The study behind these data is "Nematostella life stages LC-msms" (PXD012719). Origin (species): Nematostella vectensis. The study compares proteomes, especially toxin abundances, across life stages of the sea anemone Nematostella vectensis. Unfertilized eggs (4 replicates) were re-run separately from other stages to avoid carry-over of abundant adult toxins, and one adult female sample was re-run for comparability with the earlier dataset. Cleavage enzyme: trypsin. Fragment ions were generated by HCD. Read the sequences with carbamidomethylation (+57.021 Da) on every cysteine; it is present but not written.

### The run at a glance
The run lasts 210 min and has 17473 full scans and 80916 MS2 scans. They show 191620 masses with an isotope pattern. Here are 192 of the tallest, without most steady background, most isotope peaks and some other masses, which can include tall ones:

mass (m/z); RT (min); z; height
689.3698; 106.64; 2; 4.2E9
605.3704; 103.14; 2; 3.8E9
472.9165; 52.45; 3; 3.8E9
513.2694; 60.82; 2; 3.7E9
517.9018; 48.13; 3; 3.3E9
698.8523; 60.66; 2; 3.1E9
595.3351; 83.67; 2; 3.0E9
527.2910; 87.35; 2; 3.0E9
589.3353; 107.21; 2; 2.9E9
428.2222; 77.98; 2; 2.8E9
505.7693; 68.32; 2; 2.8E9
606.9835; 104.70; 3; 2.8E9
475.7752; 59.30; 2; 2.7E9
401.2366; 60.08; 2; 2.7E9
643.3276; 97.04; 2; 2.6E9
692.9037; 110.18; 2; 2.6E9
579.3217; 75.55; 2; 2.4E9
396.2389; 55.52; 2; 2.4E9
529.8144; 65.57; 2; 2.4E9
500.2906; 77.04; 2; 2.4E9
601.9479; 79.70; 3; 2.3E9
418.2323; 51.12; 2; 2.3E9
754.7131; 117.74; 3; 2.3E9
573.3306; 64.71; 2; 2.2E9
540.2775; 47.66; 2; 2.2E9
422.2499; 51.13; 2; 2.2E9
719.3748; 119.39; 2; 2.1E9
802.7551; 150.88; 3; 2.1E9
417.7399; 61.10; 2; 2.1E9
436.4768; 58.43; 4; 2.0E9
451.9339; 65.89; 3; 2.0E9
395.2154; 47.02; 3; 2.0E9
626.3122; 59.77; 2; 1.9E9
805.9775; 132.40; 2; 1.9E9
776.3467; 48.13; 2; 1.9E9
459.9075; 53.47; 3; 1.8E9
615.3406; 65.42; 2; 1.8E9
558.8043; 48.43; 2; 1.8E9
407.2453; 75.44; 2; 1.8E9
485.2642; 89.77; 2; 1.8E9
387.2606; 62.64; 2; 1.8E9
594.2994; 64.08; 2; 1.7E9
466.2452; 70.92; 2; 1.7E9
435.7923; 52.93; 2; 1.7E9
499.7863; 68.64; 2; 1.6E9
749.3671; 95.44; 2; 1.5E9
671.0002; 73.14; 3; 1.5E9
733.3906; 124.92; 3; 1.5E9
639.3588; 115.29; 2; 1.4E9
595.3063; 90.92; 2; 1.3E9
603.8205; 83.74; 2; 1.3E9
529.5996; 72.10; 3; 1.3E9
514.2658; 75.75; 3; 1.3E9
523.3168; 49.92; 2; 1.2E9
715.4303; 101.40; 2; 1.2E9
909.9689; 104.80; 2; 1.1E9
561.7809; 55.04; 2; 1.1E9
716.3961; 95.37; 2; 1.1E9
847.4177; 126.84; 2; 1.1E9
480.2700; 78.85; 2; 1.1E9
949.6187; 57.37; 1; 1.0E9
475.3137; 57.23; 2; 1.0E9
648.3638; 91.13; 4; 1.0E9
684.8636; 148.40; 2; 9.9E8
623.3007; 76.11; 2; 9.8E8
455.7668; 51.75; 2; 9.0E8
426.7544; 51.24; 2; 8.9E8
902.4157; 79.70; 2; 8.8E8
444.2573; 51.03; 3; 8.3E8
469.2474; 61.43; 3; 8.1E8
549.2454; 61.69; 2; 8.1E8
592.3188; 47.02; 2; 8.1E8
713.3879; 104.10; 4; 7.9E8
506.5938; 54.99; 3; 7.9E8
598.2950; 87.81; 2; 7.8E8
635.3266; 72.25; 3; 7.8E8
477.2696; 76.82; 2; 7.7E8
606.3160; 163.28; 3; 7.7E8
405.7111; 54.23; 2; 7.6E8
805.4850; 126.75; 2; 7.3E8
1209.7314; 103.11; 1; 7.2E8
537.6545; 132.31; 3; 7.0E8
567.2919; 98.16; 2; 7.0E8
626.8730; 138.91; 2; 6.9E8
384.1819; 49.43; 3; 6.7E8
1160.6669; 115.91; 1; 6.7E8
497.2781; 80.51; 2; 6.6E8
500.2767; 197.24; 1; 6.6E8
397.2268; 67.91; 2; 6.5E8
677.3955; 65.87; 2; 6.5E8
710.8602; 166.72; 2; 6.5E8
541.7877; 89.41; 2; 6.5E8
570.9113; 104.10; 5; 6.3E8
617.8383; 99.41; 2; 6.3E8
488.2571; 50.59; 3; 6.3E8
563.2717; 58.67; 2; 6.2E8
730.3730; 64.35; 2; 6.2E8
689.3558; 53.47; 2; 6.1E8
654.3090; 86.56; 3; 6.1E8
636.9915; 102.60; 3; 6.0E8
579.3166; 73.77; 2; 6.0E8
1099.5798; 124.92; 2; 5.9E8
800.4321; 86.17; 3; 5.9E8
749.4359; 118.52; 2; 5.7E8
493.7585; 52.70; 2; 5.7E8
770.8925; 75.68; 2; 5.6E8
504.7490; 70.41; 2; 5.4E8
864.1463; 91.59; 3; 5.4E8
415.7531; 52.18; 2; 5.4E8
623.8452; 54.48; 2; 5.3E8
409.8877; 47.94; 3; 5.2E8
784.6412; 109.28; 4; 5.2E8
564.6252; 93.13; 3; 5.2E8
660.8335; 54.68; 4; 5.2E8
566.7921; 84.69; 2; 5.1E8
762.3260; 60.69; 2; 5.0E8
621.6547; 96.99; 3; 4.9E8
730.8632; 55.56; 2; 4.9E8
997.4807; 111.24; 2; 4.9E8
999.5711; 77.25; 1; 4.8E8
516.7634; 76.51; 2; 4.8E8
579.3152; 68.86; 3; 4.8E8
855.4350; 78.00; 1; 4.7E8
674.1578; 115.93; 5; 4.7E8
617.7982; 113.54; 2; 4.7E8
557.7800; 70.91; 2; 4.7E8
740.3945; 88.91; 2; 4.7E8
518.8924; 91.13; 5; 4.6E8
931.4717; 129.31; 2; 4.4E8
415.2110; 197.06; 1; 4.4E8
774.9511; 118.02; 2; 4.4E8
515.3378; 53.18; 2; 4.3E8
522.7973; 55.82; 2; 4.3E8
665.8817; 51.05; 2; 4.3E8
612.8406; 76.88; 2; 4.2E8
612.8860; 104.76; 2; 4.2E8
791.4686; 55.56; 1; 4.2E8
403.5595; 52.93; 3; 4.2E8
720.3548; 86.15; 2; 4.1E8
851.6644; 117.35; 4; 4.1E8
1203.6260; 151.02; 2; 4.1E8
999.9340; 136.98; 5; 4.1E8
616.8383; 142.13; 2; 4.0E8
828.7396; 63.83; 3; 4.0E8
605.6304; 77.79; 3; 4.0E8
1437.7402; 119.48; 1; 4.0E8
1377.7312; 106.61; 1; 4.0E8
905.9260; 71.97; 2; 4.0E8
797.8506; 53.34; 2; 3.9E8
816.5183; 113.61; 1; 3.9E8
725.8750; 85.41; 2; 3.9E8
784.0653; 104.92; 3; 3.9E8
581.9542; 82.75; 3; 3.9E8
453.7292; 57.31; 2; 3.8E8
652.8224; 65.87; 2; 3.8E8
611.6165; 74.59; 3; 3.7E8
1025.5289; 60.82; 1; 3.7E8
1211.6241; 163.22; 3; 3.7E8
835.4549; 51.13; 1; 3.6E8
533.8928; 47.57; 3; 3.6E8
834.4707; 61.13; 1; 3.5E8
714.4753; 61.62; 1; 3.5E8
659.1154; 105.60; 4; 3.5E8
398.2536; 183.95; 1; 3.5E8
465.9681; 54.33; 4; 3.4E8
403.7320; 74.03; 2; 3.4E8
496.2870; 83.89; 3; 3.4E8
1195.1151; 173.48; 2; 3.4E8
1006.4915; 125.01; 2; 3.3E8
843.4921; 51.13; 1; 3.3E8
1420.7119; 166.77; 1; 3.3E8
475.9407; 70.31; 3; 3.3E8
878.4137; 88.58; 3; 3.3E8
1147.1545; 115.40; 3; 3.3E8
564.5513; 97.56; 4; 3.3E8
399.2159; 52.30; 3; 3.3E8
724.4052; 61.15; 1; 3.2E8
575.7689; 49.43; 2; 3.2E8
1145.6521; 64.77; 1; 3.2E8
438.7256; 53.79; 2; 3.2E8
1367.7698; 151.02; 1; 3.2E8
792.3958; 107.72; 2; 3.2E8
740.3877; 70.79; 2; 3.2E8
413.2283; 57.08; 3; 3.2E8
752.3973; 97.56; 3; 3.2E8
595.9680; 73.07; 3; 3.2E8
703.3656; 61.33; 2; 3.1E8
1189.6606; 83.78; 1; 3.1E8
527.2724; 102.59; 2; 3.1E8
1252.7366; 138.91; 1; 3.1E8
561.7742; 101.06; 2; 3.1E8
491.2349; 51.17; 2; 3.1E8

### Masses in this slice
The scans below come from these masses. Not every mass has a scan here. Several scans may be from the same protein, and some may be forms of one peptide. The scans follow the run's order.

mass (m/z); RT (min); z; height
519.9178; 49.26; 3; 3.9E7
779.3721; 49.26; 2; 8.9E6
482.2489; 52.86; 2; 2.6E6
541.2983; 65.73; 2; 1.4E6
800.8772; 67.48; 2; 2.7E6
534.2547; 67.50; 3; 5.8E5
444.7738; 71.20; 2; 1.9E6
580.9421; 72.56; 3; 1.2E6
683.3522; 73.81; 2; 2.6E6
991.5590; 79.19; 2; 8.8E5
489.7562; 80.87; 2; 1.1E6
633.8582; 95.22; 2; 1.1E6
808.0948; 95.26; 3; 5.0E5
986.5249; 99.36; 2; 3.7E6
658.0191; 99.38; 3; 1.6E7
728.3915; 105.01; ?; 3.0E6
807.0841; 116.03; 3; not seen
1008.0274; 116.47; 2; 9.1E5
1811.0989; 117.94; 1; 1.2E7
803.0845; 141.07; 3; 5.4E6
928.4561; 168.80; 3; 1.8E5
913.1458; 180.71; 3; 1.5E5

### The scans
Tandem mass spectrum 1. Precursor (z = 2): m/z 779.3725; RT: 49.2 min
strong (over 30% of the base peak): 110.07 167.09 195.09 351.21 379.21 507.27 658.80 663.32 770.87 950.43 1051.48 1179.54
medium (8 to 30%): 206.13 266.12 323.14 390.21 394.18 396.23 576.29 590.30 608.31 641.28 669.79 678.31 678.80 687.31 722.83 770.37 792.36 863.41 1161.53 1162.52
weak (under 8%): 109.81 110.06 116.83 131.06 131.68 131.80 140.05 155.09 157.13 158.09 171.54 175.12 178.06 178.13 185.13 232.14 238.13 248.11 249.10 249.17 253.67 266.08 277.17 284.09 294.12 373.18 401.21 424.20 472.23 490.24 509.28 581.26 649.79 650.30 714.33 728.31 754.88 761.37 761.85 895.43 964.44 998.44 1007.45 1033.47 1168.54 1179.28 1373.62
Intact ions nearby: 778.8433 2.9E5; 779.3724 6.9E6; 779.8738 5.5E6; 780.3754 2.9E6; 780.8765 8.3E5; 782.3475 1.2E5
Marked peaks: 110.07 immonium H, 157.13 a2, 158.09 y1-NH3, 167.09 internal GH-CO, 175.12 y1, 185.13 b2, 195.09 internal GH, 232.14 y2, 238.13 internal HQ-CO, 266.12 internal HQ, 323.14 internal GHQ, 351.21 a4, 373.18 y4-NH3, 379.21 b4, 390.21 y4, 394.18 internal AGHQ, 424.20 internal GHQT, 490.24 b5-NH3, 507.27 b5, 576.29 y5, 581.26 y11-H2O^2+, 590.30 b6-H2O, 608.31 b6, 649.79 y12-H2O^2+, 658.80 y12^2+, 663.32 y6, 678.31 y13-H2O^2+, 678.80 y13-NH3^2+, 687.31 y13^2+, 722.83 y14^2+, 770.37 precursor-H2O^2+, 770.87 precursor-NH3^2+, 792.36 y7, 863.41 y8, 895.43 b9, 950.43 y9, 964.44 b10-H2O, 1033.47 y10-H2O, 1051.48 y10, 1161.53 y11-H2O, 1162.52 y11-NH3, 1168.54 b11, 1179.54 y11, 1373.62 y13
Candidate: LAGHQTSAESWGTGR [confident, 99%]
From: Large ribosomal subunit protein uL4 C-terminal domain-containing protein (NEMVEDRAFT_v1g237610, A7SZ61)

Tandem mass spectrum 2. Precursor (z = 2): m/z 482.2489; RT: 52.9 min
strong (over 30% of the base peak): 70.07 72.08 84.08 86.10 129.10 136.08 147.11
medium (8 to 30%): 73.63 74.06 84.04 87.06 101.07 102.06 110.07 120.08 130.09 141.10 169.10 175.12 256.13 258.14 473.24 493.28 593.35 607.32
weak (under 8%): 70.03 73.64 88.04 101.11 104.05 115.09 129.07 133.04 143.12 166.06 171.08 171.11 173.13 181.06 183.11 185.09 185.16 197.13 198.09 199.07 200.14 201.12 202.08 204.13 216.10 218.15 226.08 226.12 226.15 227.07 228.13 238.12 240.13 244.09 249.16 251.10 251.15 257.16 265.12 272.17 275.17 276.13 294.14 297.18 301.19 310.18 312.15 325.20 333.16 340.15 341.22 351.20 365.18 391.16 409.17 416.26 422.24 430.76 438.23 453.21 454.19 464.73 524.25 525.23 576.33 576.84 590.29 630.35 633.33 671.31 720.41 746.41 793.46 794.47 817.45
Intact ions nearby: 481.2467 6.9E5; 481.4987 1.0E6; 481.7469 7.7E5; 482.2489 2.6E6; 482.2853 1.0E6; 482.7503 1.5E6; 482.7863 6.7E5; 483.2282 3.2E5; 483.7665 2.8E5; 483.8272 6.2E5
Marked peaks: 84.04 immonium Q-NH3, 84.08 immonium K-NH3, 86.10 immonium L/I, 87.06 immonium N, 88.04 immonium D, 101.07 a1, 101.11 immonium K, 120.08 immonium F, 129.10 y1-H2O, 130.09 y1-NH3, 147.11 y1, 216.10 a2, 226.08 b2-H2O, 227.07 b2-NH3, 244.09 b2, 257.16 y2-H2O, 258.14 y2-NH3, 275.17 y2, 333.16 internal NAF, 340.15 b3-NH3, 422.24 y3, 453.21 b4-H2O, 454.19 b4-NH3, 473.24 precursor-H2O^2+, 493.28 y4, 524.25 b5-H2O, 525.23 b5-NH3, 590.29 y5-NH3, 607.32 y5, 671.31 b6-H2O, 720.41 y6
Candidate: QDLNAFQK [confident, 99%]
From: DNA polymerase epsilon subunit 3 (NEMVEDRAFT_v1g170236, A7SG28)

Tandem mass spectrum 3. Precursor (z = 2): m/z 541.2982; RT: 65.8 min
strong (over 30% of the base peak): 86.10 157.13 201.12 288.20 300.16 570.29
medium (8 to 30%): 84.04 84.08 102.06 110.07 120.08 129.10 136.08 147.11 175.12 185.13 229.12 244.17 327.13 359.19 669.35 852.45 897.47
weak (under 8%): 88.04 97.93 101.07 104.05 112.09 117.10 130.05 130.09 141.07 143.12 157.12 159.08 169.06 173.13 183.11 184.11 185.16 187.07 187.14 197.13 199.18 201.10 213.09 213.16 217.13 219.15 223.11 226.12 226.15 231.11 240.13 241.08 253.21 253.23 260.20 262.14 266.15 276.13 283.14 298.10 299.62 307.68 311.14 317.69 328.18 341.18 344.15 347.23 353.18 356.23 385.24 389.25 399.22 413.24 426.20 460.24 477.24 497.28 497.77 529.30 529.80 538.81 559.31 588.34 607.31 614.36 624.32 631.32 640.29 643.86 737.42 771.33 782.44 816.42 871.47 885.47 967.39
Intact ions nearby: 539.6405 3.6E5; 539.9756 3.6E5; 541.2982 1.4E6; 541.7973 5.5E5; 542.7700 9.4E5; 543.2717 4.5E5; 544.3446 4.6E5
Marked peaks: 84.08 immonium K-NH3, 86.10 immonium L/I, 88.04 immonium D, 129.10 y1-H2O, 130.09 y1-NH3, 147.11 y1, 157.13 a2, 185.13 b2, 185.16 internal IV-CO, 197.13 internal VP, 201.12 internal LD-CO, 213.09 internal DP, 213.16 internal IV, 226.15 y2-H2O, 229.12 internal LD, 244.17 y2, 300.16 b3, 327.13 internal PND, 328.18 internal DIV, 341.18 y3-H2O, 359.19 y3, 385.24 a4, 413.24 b4, 426.20 internal VPND, 570.29 y5, 669.35 y6, 782.44 y7, 897.47 y8
Candidate: ALDIVPNDPK [confident, 99%]
From: UNC-45/Cro1/She4 central domain-containing protein (NEMVEDRAFT_v1g245134, A7SGJ7)

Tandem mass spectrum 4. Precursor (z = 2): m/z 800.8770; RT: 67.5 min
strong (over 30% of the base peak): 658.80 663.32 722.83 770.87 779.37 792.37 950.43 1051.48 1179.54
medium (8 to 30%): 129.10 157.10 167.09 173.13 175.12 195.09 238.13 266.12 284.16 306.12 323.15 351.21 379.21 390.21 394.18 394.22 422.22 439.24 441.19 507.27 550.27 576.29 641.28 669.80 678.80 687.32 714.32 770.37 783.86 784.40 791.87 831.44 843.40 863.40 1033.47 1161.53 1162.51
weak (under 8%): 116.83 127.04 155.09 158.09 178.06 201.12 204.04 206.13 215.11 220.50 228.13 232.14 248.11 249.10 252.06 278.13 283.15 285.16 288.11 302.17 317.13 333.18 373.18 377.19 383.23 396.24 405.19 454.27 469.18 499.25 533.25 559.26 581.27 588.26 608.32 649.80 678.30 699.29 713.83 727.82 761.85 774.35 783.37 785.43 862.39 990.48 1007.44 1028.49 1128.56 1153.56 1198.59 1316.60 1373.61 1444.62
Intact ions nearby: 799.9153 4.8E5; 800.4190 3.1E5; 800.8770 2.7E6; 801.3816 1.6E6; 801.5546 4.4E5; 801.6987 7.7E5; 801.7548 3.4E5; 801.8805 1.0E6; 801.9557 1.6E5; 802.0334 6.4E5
Compared with scan 1, the neutral mass is about 43.01 Da heavier. Shared peaks include that scan's y8, y9, y10, y11, y12^2+, y13, y13^2+ and y14^2+. Moved by the same mass: scan 1's b2 to 228.13, b4 to 422.22, b5 to 550.27.
Marked peaks: 129.10 a1, 157.10 b1, 158.09 y1-NH3, 167.09 internal GH-CO, 175.12 y1, 195.09 internal GH, 215.11 y2-NH3, 228.13 b2, 232.14 y2, 238.13 internal HQ-CO, 266.12 internal HQ, 285.16 b3, 323.15 internal GHQ, 333.18 y3, 373.18 y4-NH3, 390.21 y4, 394.18 internal AGHQ, 394.22 a4, 422.22 b4, 533.25 b5-NH3, 550.27 b5, 559.26 y5-NH3, 576.29 y5, 581.27 y11-H2O^2+, 649.80 y12-H2O^2+, 658.80 y12^2+, 663.32 y6, 678.30 y13-H2O^2+, 678.80 y13-NH3^2+, 687.32 y13^2+, 713.83 b14^2+, 714.32 y14-NH3^2+, 722.83 y14^2+, 774.35 y7-H2O, 791.87 precursor-H2O^2+, 792.37 y7, 863.40 y8, 950.43 y9, 1007.44 b10-H2O, 1033.47 y10-H2O, 1051.48 y10, 1161.53 y11-H2O, 1162.51 y11-NH3, 1179.54 y11, 1316.60 y12, 1373.61 y13
Candidate: [Carbamyl]-LAGHQTSAESWGTGR [probable, 90%]
From: Large ribosomal subunit protein uL4 C-terminal domain-containing protein (NEMVEDRAFT_v1g237610, A7SZ61)

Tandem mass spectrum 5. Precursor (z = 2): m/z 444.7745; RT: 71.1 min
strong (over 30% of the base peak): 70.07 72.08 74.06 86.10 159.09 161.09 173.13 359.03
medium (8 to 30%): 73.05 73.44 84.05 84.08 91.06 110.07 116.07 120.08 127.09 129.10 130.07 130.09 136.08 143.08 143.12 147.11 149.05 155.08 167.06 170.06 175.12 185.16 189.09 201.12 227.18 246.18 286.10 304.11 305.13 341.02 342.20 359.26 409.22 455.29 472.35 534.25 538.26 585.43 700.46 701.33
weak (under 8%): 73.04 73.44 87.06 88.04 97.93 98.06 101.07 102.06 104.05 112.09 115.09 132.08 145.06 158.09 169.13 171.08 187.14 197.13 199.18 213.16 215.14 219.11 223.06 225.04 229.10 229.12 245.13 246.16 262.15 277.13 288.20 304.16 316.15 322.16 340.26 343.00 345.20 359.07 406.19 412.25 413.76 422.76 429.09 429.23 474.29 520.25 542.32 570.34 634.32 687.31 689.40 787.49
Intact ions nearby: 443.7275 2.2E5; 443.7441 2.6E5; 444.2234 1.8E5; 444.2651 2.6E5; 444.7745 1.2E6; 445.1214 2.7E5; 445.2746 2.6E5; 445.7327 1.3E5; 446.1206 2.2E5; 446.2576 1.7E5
Marked peaks: 72.08 immonium V, 74.06 a1, 84.08 immonium K-NH3, 86.10 immonium L/I, 88.04 immonium D, 129.10 y1-H2O, 130.09 y1-NH3, 147.11 y1, 161.09 a2, 171.08 b2-H2O, 189.09 b2, 246.18 y2, 286.10 b3-H2O, 304.11 b3, 316.15 internal SDL, 340.26 internal LLL, 342.20 internal DLL, 359.26 y3, 429.23 internal SDLL, 455.29 internal DLLL, 472.35 y4, 585.43 y5, 700.46 y6, 787.49 y7
Candidate: TSDLLLVK [confident, 99%]
From: UTP--glucose-1-phosphate uridylyltransferase (NEMVEDRAFT_v1g178554, A7RIW3)

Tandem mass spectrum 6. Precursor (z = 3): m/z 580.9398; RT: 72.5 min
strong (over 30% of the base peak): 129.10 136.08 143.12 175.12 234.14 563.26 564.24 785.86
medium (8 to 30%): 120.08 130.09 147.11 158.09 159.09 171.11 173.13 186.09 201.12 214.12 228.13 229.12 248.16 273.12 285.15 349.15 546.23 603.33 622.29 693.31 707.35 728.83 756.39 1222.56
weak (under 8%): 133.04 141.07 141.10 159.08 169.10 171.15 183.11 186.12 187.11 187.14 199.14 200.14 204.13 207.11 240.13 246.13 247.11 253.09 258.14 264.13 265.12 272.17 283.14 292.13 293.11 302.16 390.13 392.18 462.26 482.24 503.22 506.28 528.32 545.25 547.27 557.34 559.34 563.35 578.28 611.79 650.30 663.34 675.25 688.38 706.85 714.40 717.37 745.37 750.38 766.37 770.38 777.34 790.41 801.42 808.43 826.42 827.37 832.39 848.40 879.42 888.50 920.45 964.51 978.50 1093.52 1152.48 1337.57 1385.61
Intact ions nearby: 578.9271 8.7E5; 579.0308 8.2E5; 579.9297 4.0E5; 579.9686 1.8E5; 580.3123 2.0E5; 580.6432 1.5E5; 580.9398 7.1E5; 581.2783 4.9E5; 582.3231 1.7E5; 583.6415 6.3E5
Marked peaks: 129.10 y1-H2O, 130.09 y1-NH3, 133.04 immonium C(cam), 136.08 immonium Y, 143.12 a2, 147.11 y1, 171.11 b2, 234.14 y2, 285.15 b3, 349.15 internal NAY, 462.26 y4, 547.27 y9^2+, 611.79 y10^2+, 622.29 y5, 693.31 y11^2+, 728.83 y12^2+, 750.38 y6, 777.34 y13-NH3^2+, 785.86 y13^2+, 879.42 y7, 978.50 y8, 1093.52 y9, 1222.56 y10, 1385.61 y11
Candidate: AVNAYEDVEKCIDSK [confident, 99%]
From: Large ribosomal subunit protein uL4 C-terminal domain-containing protein (NEMVEDRAFT_v1g237610, A7SZ61)

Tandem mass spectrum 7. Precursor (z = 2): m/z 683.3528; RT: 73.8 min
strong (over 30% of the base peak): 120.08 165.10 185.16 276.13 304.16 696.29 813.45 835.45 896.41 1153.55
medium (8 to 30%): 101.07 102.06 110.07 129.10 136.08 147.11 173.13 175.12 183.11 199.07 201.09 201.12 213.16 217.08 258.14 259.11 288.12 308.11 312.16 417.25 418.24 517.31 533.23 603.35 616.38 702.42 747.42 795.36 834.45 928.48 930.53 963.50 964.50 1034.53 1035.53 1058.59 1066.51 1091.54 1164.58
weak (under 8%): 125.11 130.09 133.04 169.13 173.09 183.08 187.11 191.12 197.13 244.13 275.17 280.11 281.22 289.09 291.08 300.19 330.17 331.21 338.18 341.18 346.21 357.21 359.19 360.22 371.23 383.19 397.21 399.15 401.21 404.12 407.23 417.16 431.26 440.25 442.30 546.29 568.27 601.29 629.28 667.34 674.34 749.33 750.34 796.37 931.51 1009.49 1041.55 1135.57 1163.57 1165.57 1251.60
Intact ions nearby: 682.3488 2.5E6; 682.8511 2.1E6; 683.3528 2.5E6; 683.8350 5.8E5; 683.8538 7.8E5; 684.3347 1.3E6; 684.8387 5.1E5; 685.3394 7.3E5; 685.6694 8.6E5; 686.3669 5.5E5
Marked peaks: 102.06 immonium E, 136.08 immonium Y, 175.12 y1, 185.16 a2, 213.16 b2, 244.13 internal VSG, 258.14 internal SGL, 300.19 b3, 304.16 y2, 357.21 b4, 359.19 internal SGLT, 371.23 internal GLTV, 533.23 y5, 568.27 y11-H2O^2+, 696.29 y6, 795.36 y7, 896.41 y8, 1009.49 y9, 1066.51 y10, 1153.55 y11
Candidate: LVSGLTVYGGDER [confident, 99%]
From: hydroxyacylglutathione hydrolase (NEMVEDRAFT_v1g84777, A7RKI7)

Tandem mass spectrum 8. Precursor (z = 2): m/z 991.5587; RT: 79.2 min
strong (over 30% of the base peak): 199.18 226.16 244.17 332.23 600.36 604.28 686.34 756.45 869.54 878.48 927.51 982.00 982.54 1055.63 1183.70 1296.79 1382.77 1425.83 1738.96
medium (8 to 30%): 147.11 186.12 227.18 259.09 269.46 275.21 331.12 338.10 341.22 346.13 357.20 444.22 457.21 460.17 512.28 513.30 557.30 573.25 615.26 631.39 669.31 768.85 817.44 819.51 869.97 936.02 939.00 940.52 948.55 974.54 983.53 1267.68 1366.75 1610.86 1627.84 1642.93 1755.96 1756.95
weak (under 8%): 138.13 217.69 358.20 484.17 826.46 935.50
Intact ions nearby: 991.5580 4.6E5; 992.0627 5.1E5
Marked peaks: 147.11 y1, 199.18 a2, 226.16 y2-H2O, 227.18 b2, 244.17 y2, 259.09 internal EE, 331.12 internal NSE, 341.22 b3, 346.13 internal SEE, 357.20 internal PMK, 460.17 internal NSEE, 513.30 internal RPMK, 557.30 b5, 600.36 y5, 669.31 b6-NH3, 686.34 b6, 756.45 y6, 869.54 y7, 878.48 y15^2+, 1055.63 y9, 1183.70 y10, 1296.79 y11, 1382.77 b12, 1425.83 y12, 1610.86 b14, 1738.96 b15, 1755.96 y15
Candidate: LINSEEIQSVIRPMKPK [confident, 99%]
From: Large ribosomal subunit protein uL4 C-terminal domain-containing protein (NEMVEDRAFT_v1g237610, A7SZ61)

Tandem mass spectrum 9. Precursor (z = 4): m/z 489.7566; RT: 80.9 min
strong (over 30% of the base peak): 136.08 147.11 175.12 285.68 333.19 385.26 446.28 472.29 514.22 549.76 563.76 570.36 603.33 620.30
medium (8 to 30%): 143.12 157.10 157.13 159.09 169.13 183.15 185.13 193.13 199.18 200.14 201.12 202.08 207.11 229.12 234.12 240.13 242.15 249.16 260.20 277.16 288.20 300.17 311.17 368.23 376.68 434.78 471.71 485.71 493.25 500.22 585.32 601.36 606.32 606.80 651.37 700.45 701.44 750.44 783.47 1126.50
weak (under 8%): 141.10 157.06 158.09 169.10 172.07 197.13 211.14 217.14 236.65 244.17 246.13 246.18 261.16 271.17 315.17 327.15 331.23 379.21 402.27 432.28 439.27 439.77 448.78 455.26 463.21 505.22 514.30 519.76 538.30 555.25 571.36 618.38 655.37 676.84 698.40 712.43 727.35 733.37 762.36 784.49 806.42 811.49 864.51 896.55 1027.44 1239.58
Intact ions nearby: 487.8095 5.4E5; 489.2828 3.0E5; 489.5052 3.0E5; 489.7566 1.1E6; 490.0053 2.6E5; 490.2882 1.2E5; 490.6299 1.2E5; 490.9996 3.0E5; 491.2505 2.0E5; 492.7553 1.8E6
Marked peaks: 136.08 immonium Y, 157.10 internal GV, 158.09 y1-NH3, 175.12 y1, 183.15 internal PL-CO, 193.13 y3^2+, 202.08 b2, 211.14 internal PL, 236.65 y4^2+, 271.17 y2-NH3, 288.20 y2, 315.17 b3, 368.23 y3-NH3, 385.26 y3, 455.26 y4-NH3, 472.29 y4, 485.71 b8^2+, 505.22 b9-H2O^2+, 514.22 b9^2+, 555.25 b10-NH3^2+, 563.76 b10^2+, 585.32 y15^3+, 603.33 y5, 620.30 b11^2+, 676.84 b12^2+, 698.40 y6-H2O, 733.37 b13-H2O^2+, 811.49 y7-H2O, 1027.44 b9, 1126.50 b10, 1239.58 b11
Candidate: SNLYHMSHGVLIMSPLR picked at isotope +1 [confident, 99%]
From: UTP--glucose-1-phosphate uridylyltransferase (NEMVEDRAFT_v1g178554, A7RIW3)

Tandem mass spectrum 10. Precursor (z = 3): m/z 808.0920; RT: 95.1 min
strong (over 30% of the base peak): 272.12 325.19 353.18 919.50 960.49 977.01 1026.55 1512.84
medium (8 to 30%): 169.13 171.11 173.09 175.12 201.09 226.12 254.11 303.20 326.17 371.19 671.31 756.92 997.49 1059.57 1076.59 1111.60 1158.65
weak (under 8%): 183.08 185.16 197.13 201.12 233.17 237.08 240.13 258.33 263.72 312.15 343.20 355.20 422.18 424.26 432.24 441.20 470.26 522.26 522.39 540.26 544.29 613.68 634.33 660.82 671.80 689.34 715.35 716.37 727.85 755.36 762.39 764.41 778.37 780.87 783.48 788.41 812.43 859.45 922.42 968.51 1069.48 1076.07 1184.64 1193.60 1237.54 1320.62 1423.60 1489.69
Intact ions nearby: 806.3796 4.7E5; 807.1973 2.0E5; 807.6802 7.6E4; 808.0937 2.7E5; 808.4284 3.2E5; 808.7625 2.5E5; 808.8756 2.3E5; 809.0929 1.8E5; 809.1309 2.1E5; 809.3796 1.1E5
Marked peaks: 169.13 internal PV-CO, 171.11 internal AV, 173.09 a2, 183.08 b2-H2O, 197.13 internal PV, 201.09 b2, 201.12 internal VT, 254.11 b3-H2O, 272.12 b3, 303.20 y3, 312.15 internal VDP, 326.17 internal PVE, 343.20 a4, 353.18 b4-H2O, 355.20 internal PEK, 371.19 b4, 432.24 y4, 441.20 internal DPVE, 470.26 b5, 689.34 y6, 756.92 y14^2+, 788.41 y7, 812.43 y15-H2O^2+, 859.45 y8, 919.50 y17^2+, 960.49 y9, 968.51 y18-NH3^2+, 977.01 y18^2+, 1026.55 y19^2+, 1059.57 y10, 1076.07 y20^2+, 1111.60 y21^2+, 1158.65 y11, 1512.84 y14
Candidate: EAAVVDPVEPEKVVTAVQEEGVK [confident, 99%]
From: hydroxyacylglutathione hydrolase (NEMVEDRAFT_v1g84777, A7RKI7)

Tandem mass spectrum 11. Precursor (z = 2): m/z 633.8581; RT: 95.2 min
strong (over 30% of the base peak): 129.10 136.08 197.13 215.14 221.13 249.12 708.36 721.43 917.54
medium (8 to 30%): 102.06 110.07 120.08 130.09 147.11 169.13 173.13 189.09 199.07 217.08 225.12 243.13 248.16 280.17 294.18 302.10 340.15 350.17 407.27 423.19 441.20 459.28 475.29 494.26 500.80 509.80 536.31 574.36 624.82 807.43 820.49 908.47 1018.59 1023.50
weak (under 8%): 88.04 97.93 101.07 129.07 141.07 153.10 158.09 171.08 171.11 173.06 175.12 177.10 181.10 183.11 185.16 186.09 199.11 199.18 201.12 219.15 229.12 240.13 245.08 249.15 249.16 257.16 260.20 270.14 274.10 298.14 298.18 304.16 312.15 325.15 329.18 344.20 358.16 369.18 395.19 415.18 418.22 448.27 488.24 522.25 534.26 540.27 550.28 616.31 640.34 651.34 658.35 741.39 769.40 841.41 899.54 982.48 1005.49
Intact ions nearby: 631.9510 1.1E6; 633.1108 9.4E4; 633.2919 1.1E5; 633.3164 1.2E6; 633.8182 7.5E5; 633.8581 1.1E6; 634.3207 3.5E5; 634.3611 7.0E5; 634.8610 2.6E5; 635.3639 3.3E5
Marked peaks: 120.08 immonium F, 129.10 y1-H2O, 130.09 y1-NH3, 147.11 y1, 221.13 a2, 249.12 b2, 260.20 y2, 280.17 internal TPV-H2O, 298.18 internal TPV, 304.16 internal FVG, 329.18 internal GSAL, 344.20 internal PVF, 350.17 b3, 459.28 y9^2+, 475.29 y5, 500.80 y10-H2O^2+, 509.80 y10^2+, 574.36 y6, 721.43 y7, 820.49 y8, 899.54 y9-H2O, 917.54 y9, 1018.59 y10
Candidate: TFTPVFVGSALK [confident, 99%]
From: Elongation factor G, mitochondrial (v1g236547, A7RR04)

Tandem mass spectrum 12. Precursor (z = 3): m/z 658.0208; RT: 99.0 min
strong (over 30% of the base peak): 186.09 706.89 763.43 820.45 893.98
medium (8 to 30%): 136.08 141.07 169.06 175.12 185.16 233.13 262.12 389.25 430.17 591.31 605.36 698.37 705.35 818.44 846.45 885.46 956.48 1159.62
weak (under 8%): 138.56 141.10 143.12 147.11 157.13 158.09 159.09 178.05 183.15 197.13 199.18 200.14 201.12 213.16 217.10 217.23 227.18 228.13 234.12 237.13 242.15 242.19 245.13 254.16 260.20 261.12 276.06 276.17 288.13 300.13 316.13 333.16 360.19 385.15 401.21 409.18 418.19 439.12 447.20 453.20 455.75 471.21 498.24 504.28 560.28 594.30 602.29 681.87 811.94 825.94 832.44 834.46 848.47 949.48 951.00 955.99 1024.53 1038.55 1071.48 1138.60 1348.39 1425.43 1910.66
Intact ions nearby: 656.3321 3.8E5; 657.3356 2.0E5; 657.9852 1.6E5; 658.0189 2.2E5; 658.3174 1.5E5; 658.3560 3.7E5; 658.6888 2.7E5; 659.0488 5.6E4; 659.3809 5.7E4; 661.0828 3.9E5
Marked peaks: 158.09 a2, 169.06 b2-NH3, 175.12 y1, 186.09 b2, 200.14 internal NL-CO, 228.13 internal NL, 234.12 internal NF-CO, 245.13 internal IM, 254.16 internal PR, 262.12 internal NF, 276.17 y2, 316.13 b3-NH3, 333.16 b3, 389.25 y3, 430.17 b4-NH3, 447.20 b4, 455.75 b8^2+, 504.28 y4, 560.28 b5, 591.31 y5, 698.37 y12-NH3^2+, 705.35 y6, 706.89 y12^2+, 763.43 y13^2+, 811.94 y14-NH3^2+, 818.44 y7, 820.45 y14^2+, 893.98 y15^2+, 949.48 y8, 951.00 y16^2+, 1159.62 y10
Candidate: ANFNLPRPIMLNSDLTR [confident, 99%]
From: Large ribosomal subunit protein uL4 C-terminal domain-containing protein (NEMVEDRAFT_v1g237610, A7SZ61)

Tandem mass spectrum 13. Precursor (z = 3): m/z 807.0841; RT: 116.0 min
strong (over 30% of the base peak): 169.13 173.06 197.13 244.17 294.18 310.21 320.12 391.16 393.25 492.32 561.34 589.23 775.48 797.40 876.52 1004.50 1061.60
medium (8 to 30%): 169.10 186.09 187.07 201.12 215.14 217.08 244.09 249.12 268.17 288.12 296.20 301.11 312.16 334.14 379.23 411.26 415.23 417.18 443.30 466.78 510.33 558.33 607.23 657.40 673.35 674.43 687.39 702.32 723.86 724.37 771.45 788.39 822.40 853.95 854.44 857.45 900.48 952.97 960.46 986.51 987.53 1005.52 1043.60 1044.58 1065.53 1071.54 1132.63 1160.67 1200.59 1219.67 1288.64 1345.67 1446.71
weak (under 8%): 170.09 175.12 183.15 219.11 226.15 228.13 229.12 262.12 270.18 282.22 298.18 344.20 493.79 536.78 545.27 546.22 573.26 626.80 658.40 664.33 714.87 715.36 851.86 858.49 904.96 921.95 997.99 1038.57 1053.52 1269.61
Marked peaks: 169.10 internal PA, 169.13 a2, 186.09 internal GQ, 187.07 internal GE, 197.13 b2, 201.12 internal TV, 215.14 internal IT, 217.08 internal ES, 244.09 internal NE, 262.12 internal FN, 268.17 internal PAV, 282.22 a3, 288.12 internal ESA, 294.18 y2, 301.11 internal ENG, 310.21 b3, 379.23 y7-H2O^2+, 391.16 internal FNE, 393.25 y3, 411.26 b4, 415.23 internal PAVF, 492.32 b5-H2O, 493.79 y9-H2O^2+, 510.33 b5, 561.34 y5, 657.40 b6, 674.43 y6, 771.45 b7, 775.48 y7, 876.52 y8, 900.48 b8, 1043.60 y10-H2O, 1044.58 y10-NH3, 1061.60 y10, 1071.54 b10, 1132.63 y11, 1200.59 b11, 1219.67 y12, 1269.61 b12-H2O
Candidate: PVITVFNENGESAGQTTLPAVFK [confident, 99%]
From: Large ribosomal subunit protein uL4 C-terminal domain-containing protein (NEMVEDRAFT_v1g237610, A7SZ61)

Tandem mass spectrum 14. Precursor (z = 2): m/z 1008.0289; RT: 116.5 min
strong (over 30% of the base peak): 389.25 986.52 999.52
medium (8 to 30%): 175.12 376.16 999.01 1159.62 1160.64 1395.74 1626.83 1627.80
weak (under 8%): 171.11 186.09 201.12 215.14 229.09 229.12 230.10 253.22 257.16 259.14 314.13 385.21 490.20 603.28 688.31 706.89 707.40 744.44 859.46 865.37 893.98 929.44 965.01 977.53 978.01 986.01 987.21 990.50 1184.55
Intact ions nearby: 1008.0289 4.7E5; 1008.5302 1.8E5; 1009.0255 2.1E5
Marked peaks: 175.12 y1, 201.12 internal DL-CO, 215.14 internal LT, 229.09 b2, 229.12 internal DL, 259.14 y2-NH3, 376.16 b3, 389.25 y3, 490.20 b4, 603.28 b5, 706.89 y12^2+, 893.98 y15^2+, 999.01 precursor-H2O^2+, 999.52 precursor-NH3^2+, 1159.62 y10, 1395.74 y12-NH3, 1626.83 b14
Candidate: [Carbamyl]-ANFNLPRPIMLNSDLTR [unlikely, 35%]; else something unlisted [likely, 65%]
From: Large ribosomal subunit protein uL4 C-terminal domain-containing protein (NEMVEDRAFT_v1g237610, A7SZ61), if the peptide is right

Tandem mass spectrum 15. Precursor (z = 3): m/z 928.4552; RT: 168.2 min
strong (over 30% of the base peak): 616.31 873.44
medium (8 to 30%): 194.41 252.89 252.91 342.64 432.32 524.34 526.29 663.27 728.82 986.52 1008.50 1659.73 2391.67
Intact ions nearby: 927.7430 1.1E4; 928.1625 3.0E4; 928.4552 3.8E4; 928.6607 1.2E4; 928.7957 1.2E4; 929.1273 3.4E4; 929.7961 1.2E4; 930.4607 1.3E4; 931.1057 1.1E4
Marked peaks: 616.31 y5, 873.44 y8, 986.52 y9
Candidate: FFEGSPPEMYSALIEVLGSLPENTR [possible, 60%]; else something unlisted [possible, 40%]
From: hydroxyacylglutathione hydrolase (NEMVEDRAFT_v1g84777, A7RKI7), if the peptide is right

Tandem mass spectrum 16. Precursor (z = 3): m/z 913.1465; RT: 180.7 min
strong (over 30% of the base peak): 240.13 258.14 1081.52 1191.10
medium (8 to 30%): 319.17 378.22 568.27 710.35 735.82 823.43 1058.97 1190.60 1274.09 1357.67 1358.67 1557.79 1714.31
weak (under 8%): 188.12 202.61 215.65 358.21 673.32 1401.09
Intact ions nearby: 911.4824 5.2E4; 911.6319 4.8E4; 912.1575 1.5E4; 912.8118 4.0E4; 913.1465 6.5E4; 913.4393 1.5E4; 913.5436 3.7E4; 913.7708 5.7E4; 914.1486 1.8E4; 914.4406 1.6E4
Marked peaks: no ion series assigned
Candidate: unknown

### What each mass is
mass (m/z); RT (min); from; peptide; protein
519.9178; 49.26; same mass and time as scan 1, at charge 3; LAGHQTSAESWGTGR; Large ribosomal subunit protein uL4 C-terminal domain-containing protein (A7SZ61)
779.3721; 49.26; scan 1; LAGHQTSAESWGTGR; Large ribosomal subunit protein uL4 C-terminal domain-containing protein (A7SZ61)
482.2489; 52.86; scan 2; QDLNAFQK; DNA polymerase epsilon subunit 3 (A7SG28)
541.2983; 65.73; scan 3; ALDIVPNDPK; UNC-45/Cro1/She4 central domain-containing protein (A7SGJ7)
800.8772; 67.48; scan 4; [Carbamyl]-LAGHQTSAESWGTGR; Large ribosomal subunit protein uL4 C-terminal domain-containing protein (A7SZ61)
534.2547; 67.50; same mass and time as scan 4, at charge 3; [Carbamyl]-LAGHQTSAESWGTGR; Large ribosomal subunit protein uL4 C-terminal domain-containing protein (A7SZ61)
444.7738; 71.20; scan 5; TSDLLLVK; UTP--glucose-1-phosphate uridylyltransferase (A7RIW3)
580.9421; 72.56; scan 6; AVNAYEDVEKCIDSK; Large ribosomal subunit protein uL4 C-terminal domain-containing protein (A7SZ61)
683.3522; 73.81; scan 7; LVSGLTVYGGDER; hydroxyacylglutathione hydrolase (A7RKI7)
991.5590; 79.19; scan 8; LINSEEIQSVIRPMKPK; Large ribosomal subunit protein uL4 C-terminal domain-containing protein (A7SZ61)
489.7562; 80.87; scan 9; SNLYHMSHGVLIMSPLR picked at isotope +1; UTP--glucose-1-phosphate uridylyltransferase (A7RIW3)
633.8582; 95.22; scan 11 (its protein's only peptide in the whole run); TFTPVFVGSALK; v1g236547 (rests on one peptide)
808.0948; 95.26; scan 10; EAAVVDPVEPEKVVTAVQEEGVK; hydroxyacylglutathione hydrolase (A7RKI7)
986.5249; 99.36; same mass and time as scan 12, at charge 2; ANFNLPRPIMLNSDLTR; Large ribosomal subunit protein uL4 C-terminal domain-containing protein (A7SZ61)
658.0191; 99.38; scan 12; ANFNLPRPIMLNSDLTR; Large ribosomal subunit protein uL4 C-terminal domain-containing protein (A7SZ61)
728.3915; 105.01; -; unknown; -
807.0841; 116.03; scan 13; PVITVFNENGESAGQTTLPAVFK; Large ribosomal subunit protein uL4 C-terminal domain-containing protein (A7SZ61)
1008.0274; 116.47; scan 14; [Carbamyl]-ANFNLPRPIMLNSDLTR (only a guess); Large ribosomal subunit protein uL4 C-terminal domain-containing protein (A7SZ61), if the peptide is right
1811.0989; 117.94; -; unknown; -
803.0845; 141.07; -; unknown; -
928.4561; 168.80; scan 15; FFEGSPPEMYSALIEVLGSLPENTR (uncertain); hydroxyacylglutathione hydrolase (A7RKI7), if the peptide is right
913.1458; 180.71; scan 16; unknown; -

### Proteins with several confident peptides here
- Scans 1, 4, 6, 8, 12 and 13: 5 peptides of Large ribosomal subunit protein uL4 C-terminal domain-containing protein (NEMVEDRAFT_v1g237610, A7SZ61). These scans cover residues 5-27, 55-69, 171-185 and 273-306 of its 358 residues. Scan 14 may belong here too.
- Scans 5 and 9: 2 peptides of UTP--glucose-1-phosphate uridylyltransferase (NEMVEDRAFT_v1g178554, A7RIW3). These scans cover residues 390-414 of its 500 residues.
- Scans 7 and 10: 2 peptides of hydroxyacylglutathione hydrolase (NEMVEDRAFT_v1g84777, A7RKI7). These scans cover residues 24-46 and 69-81 of its 256 residues. Scan 15 may belong here too.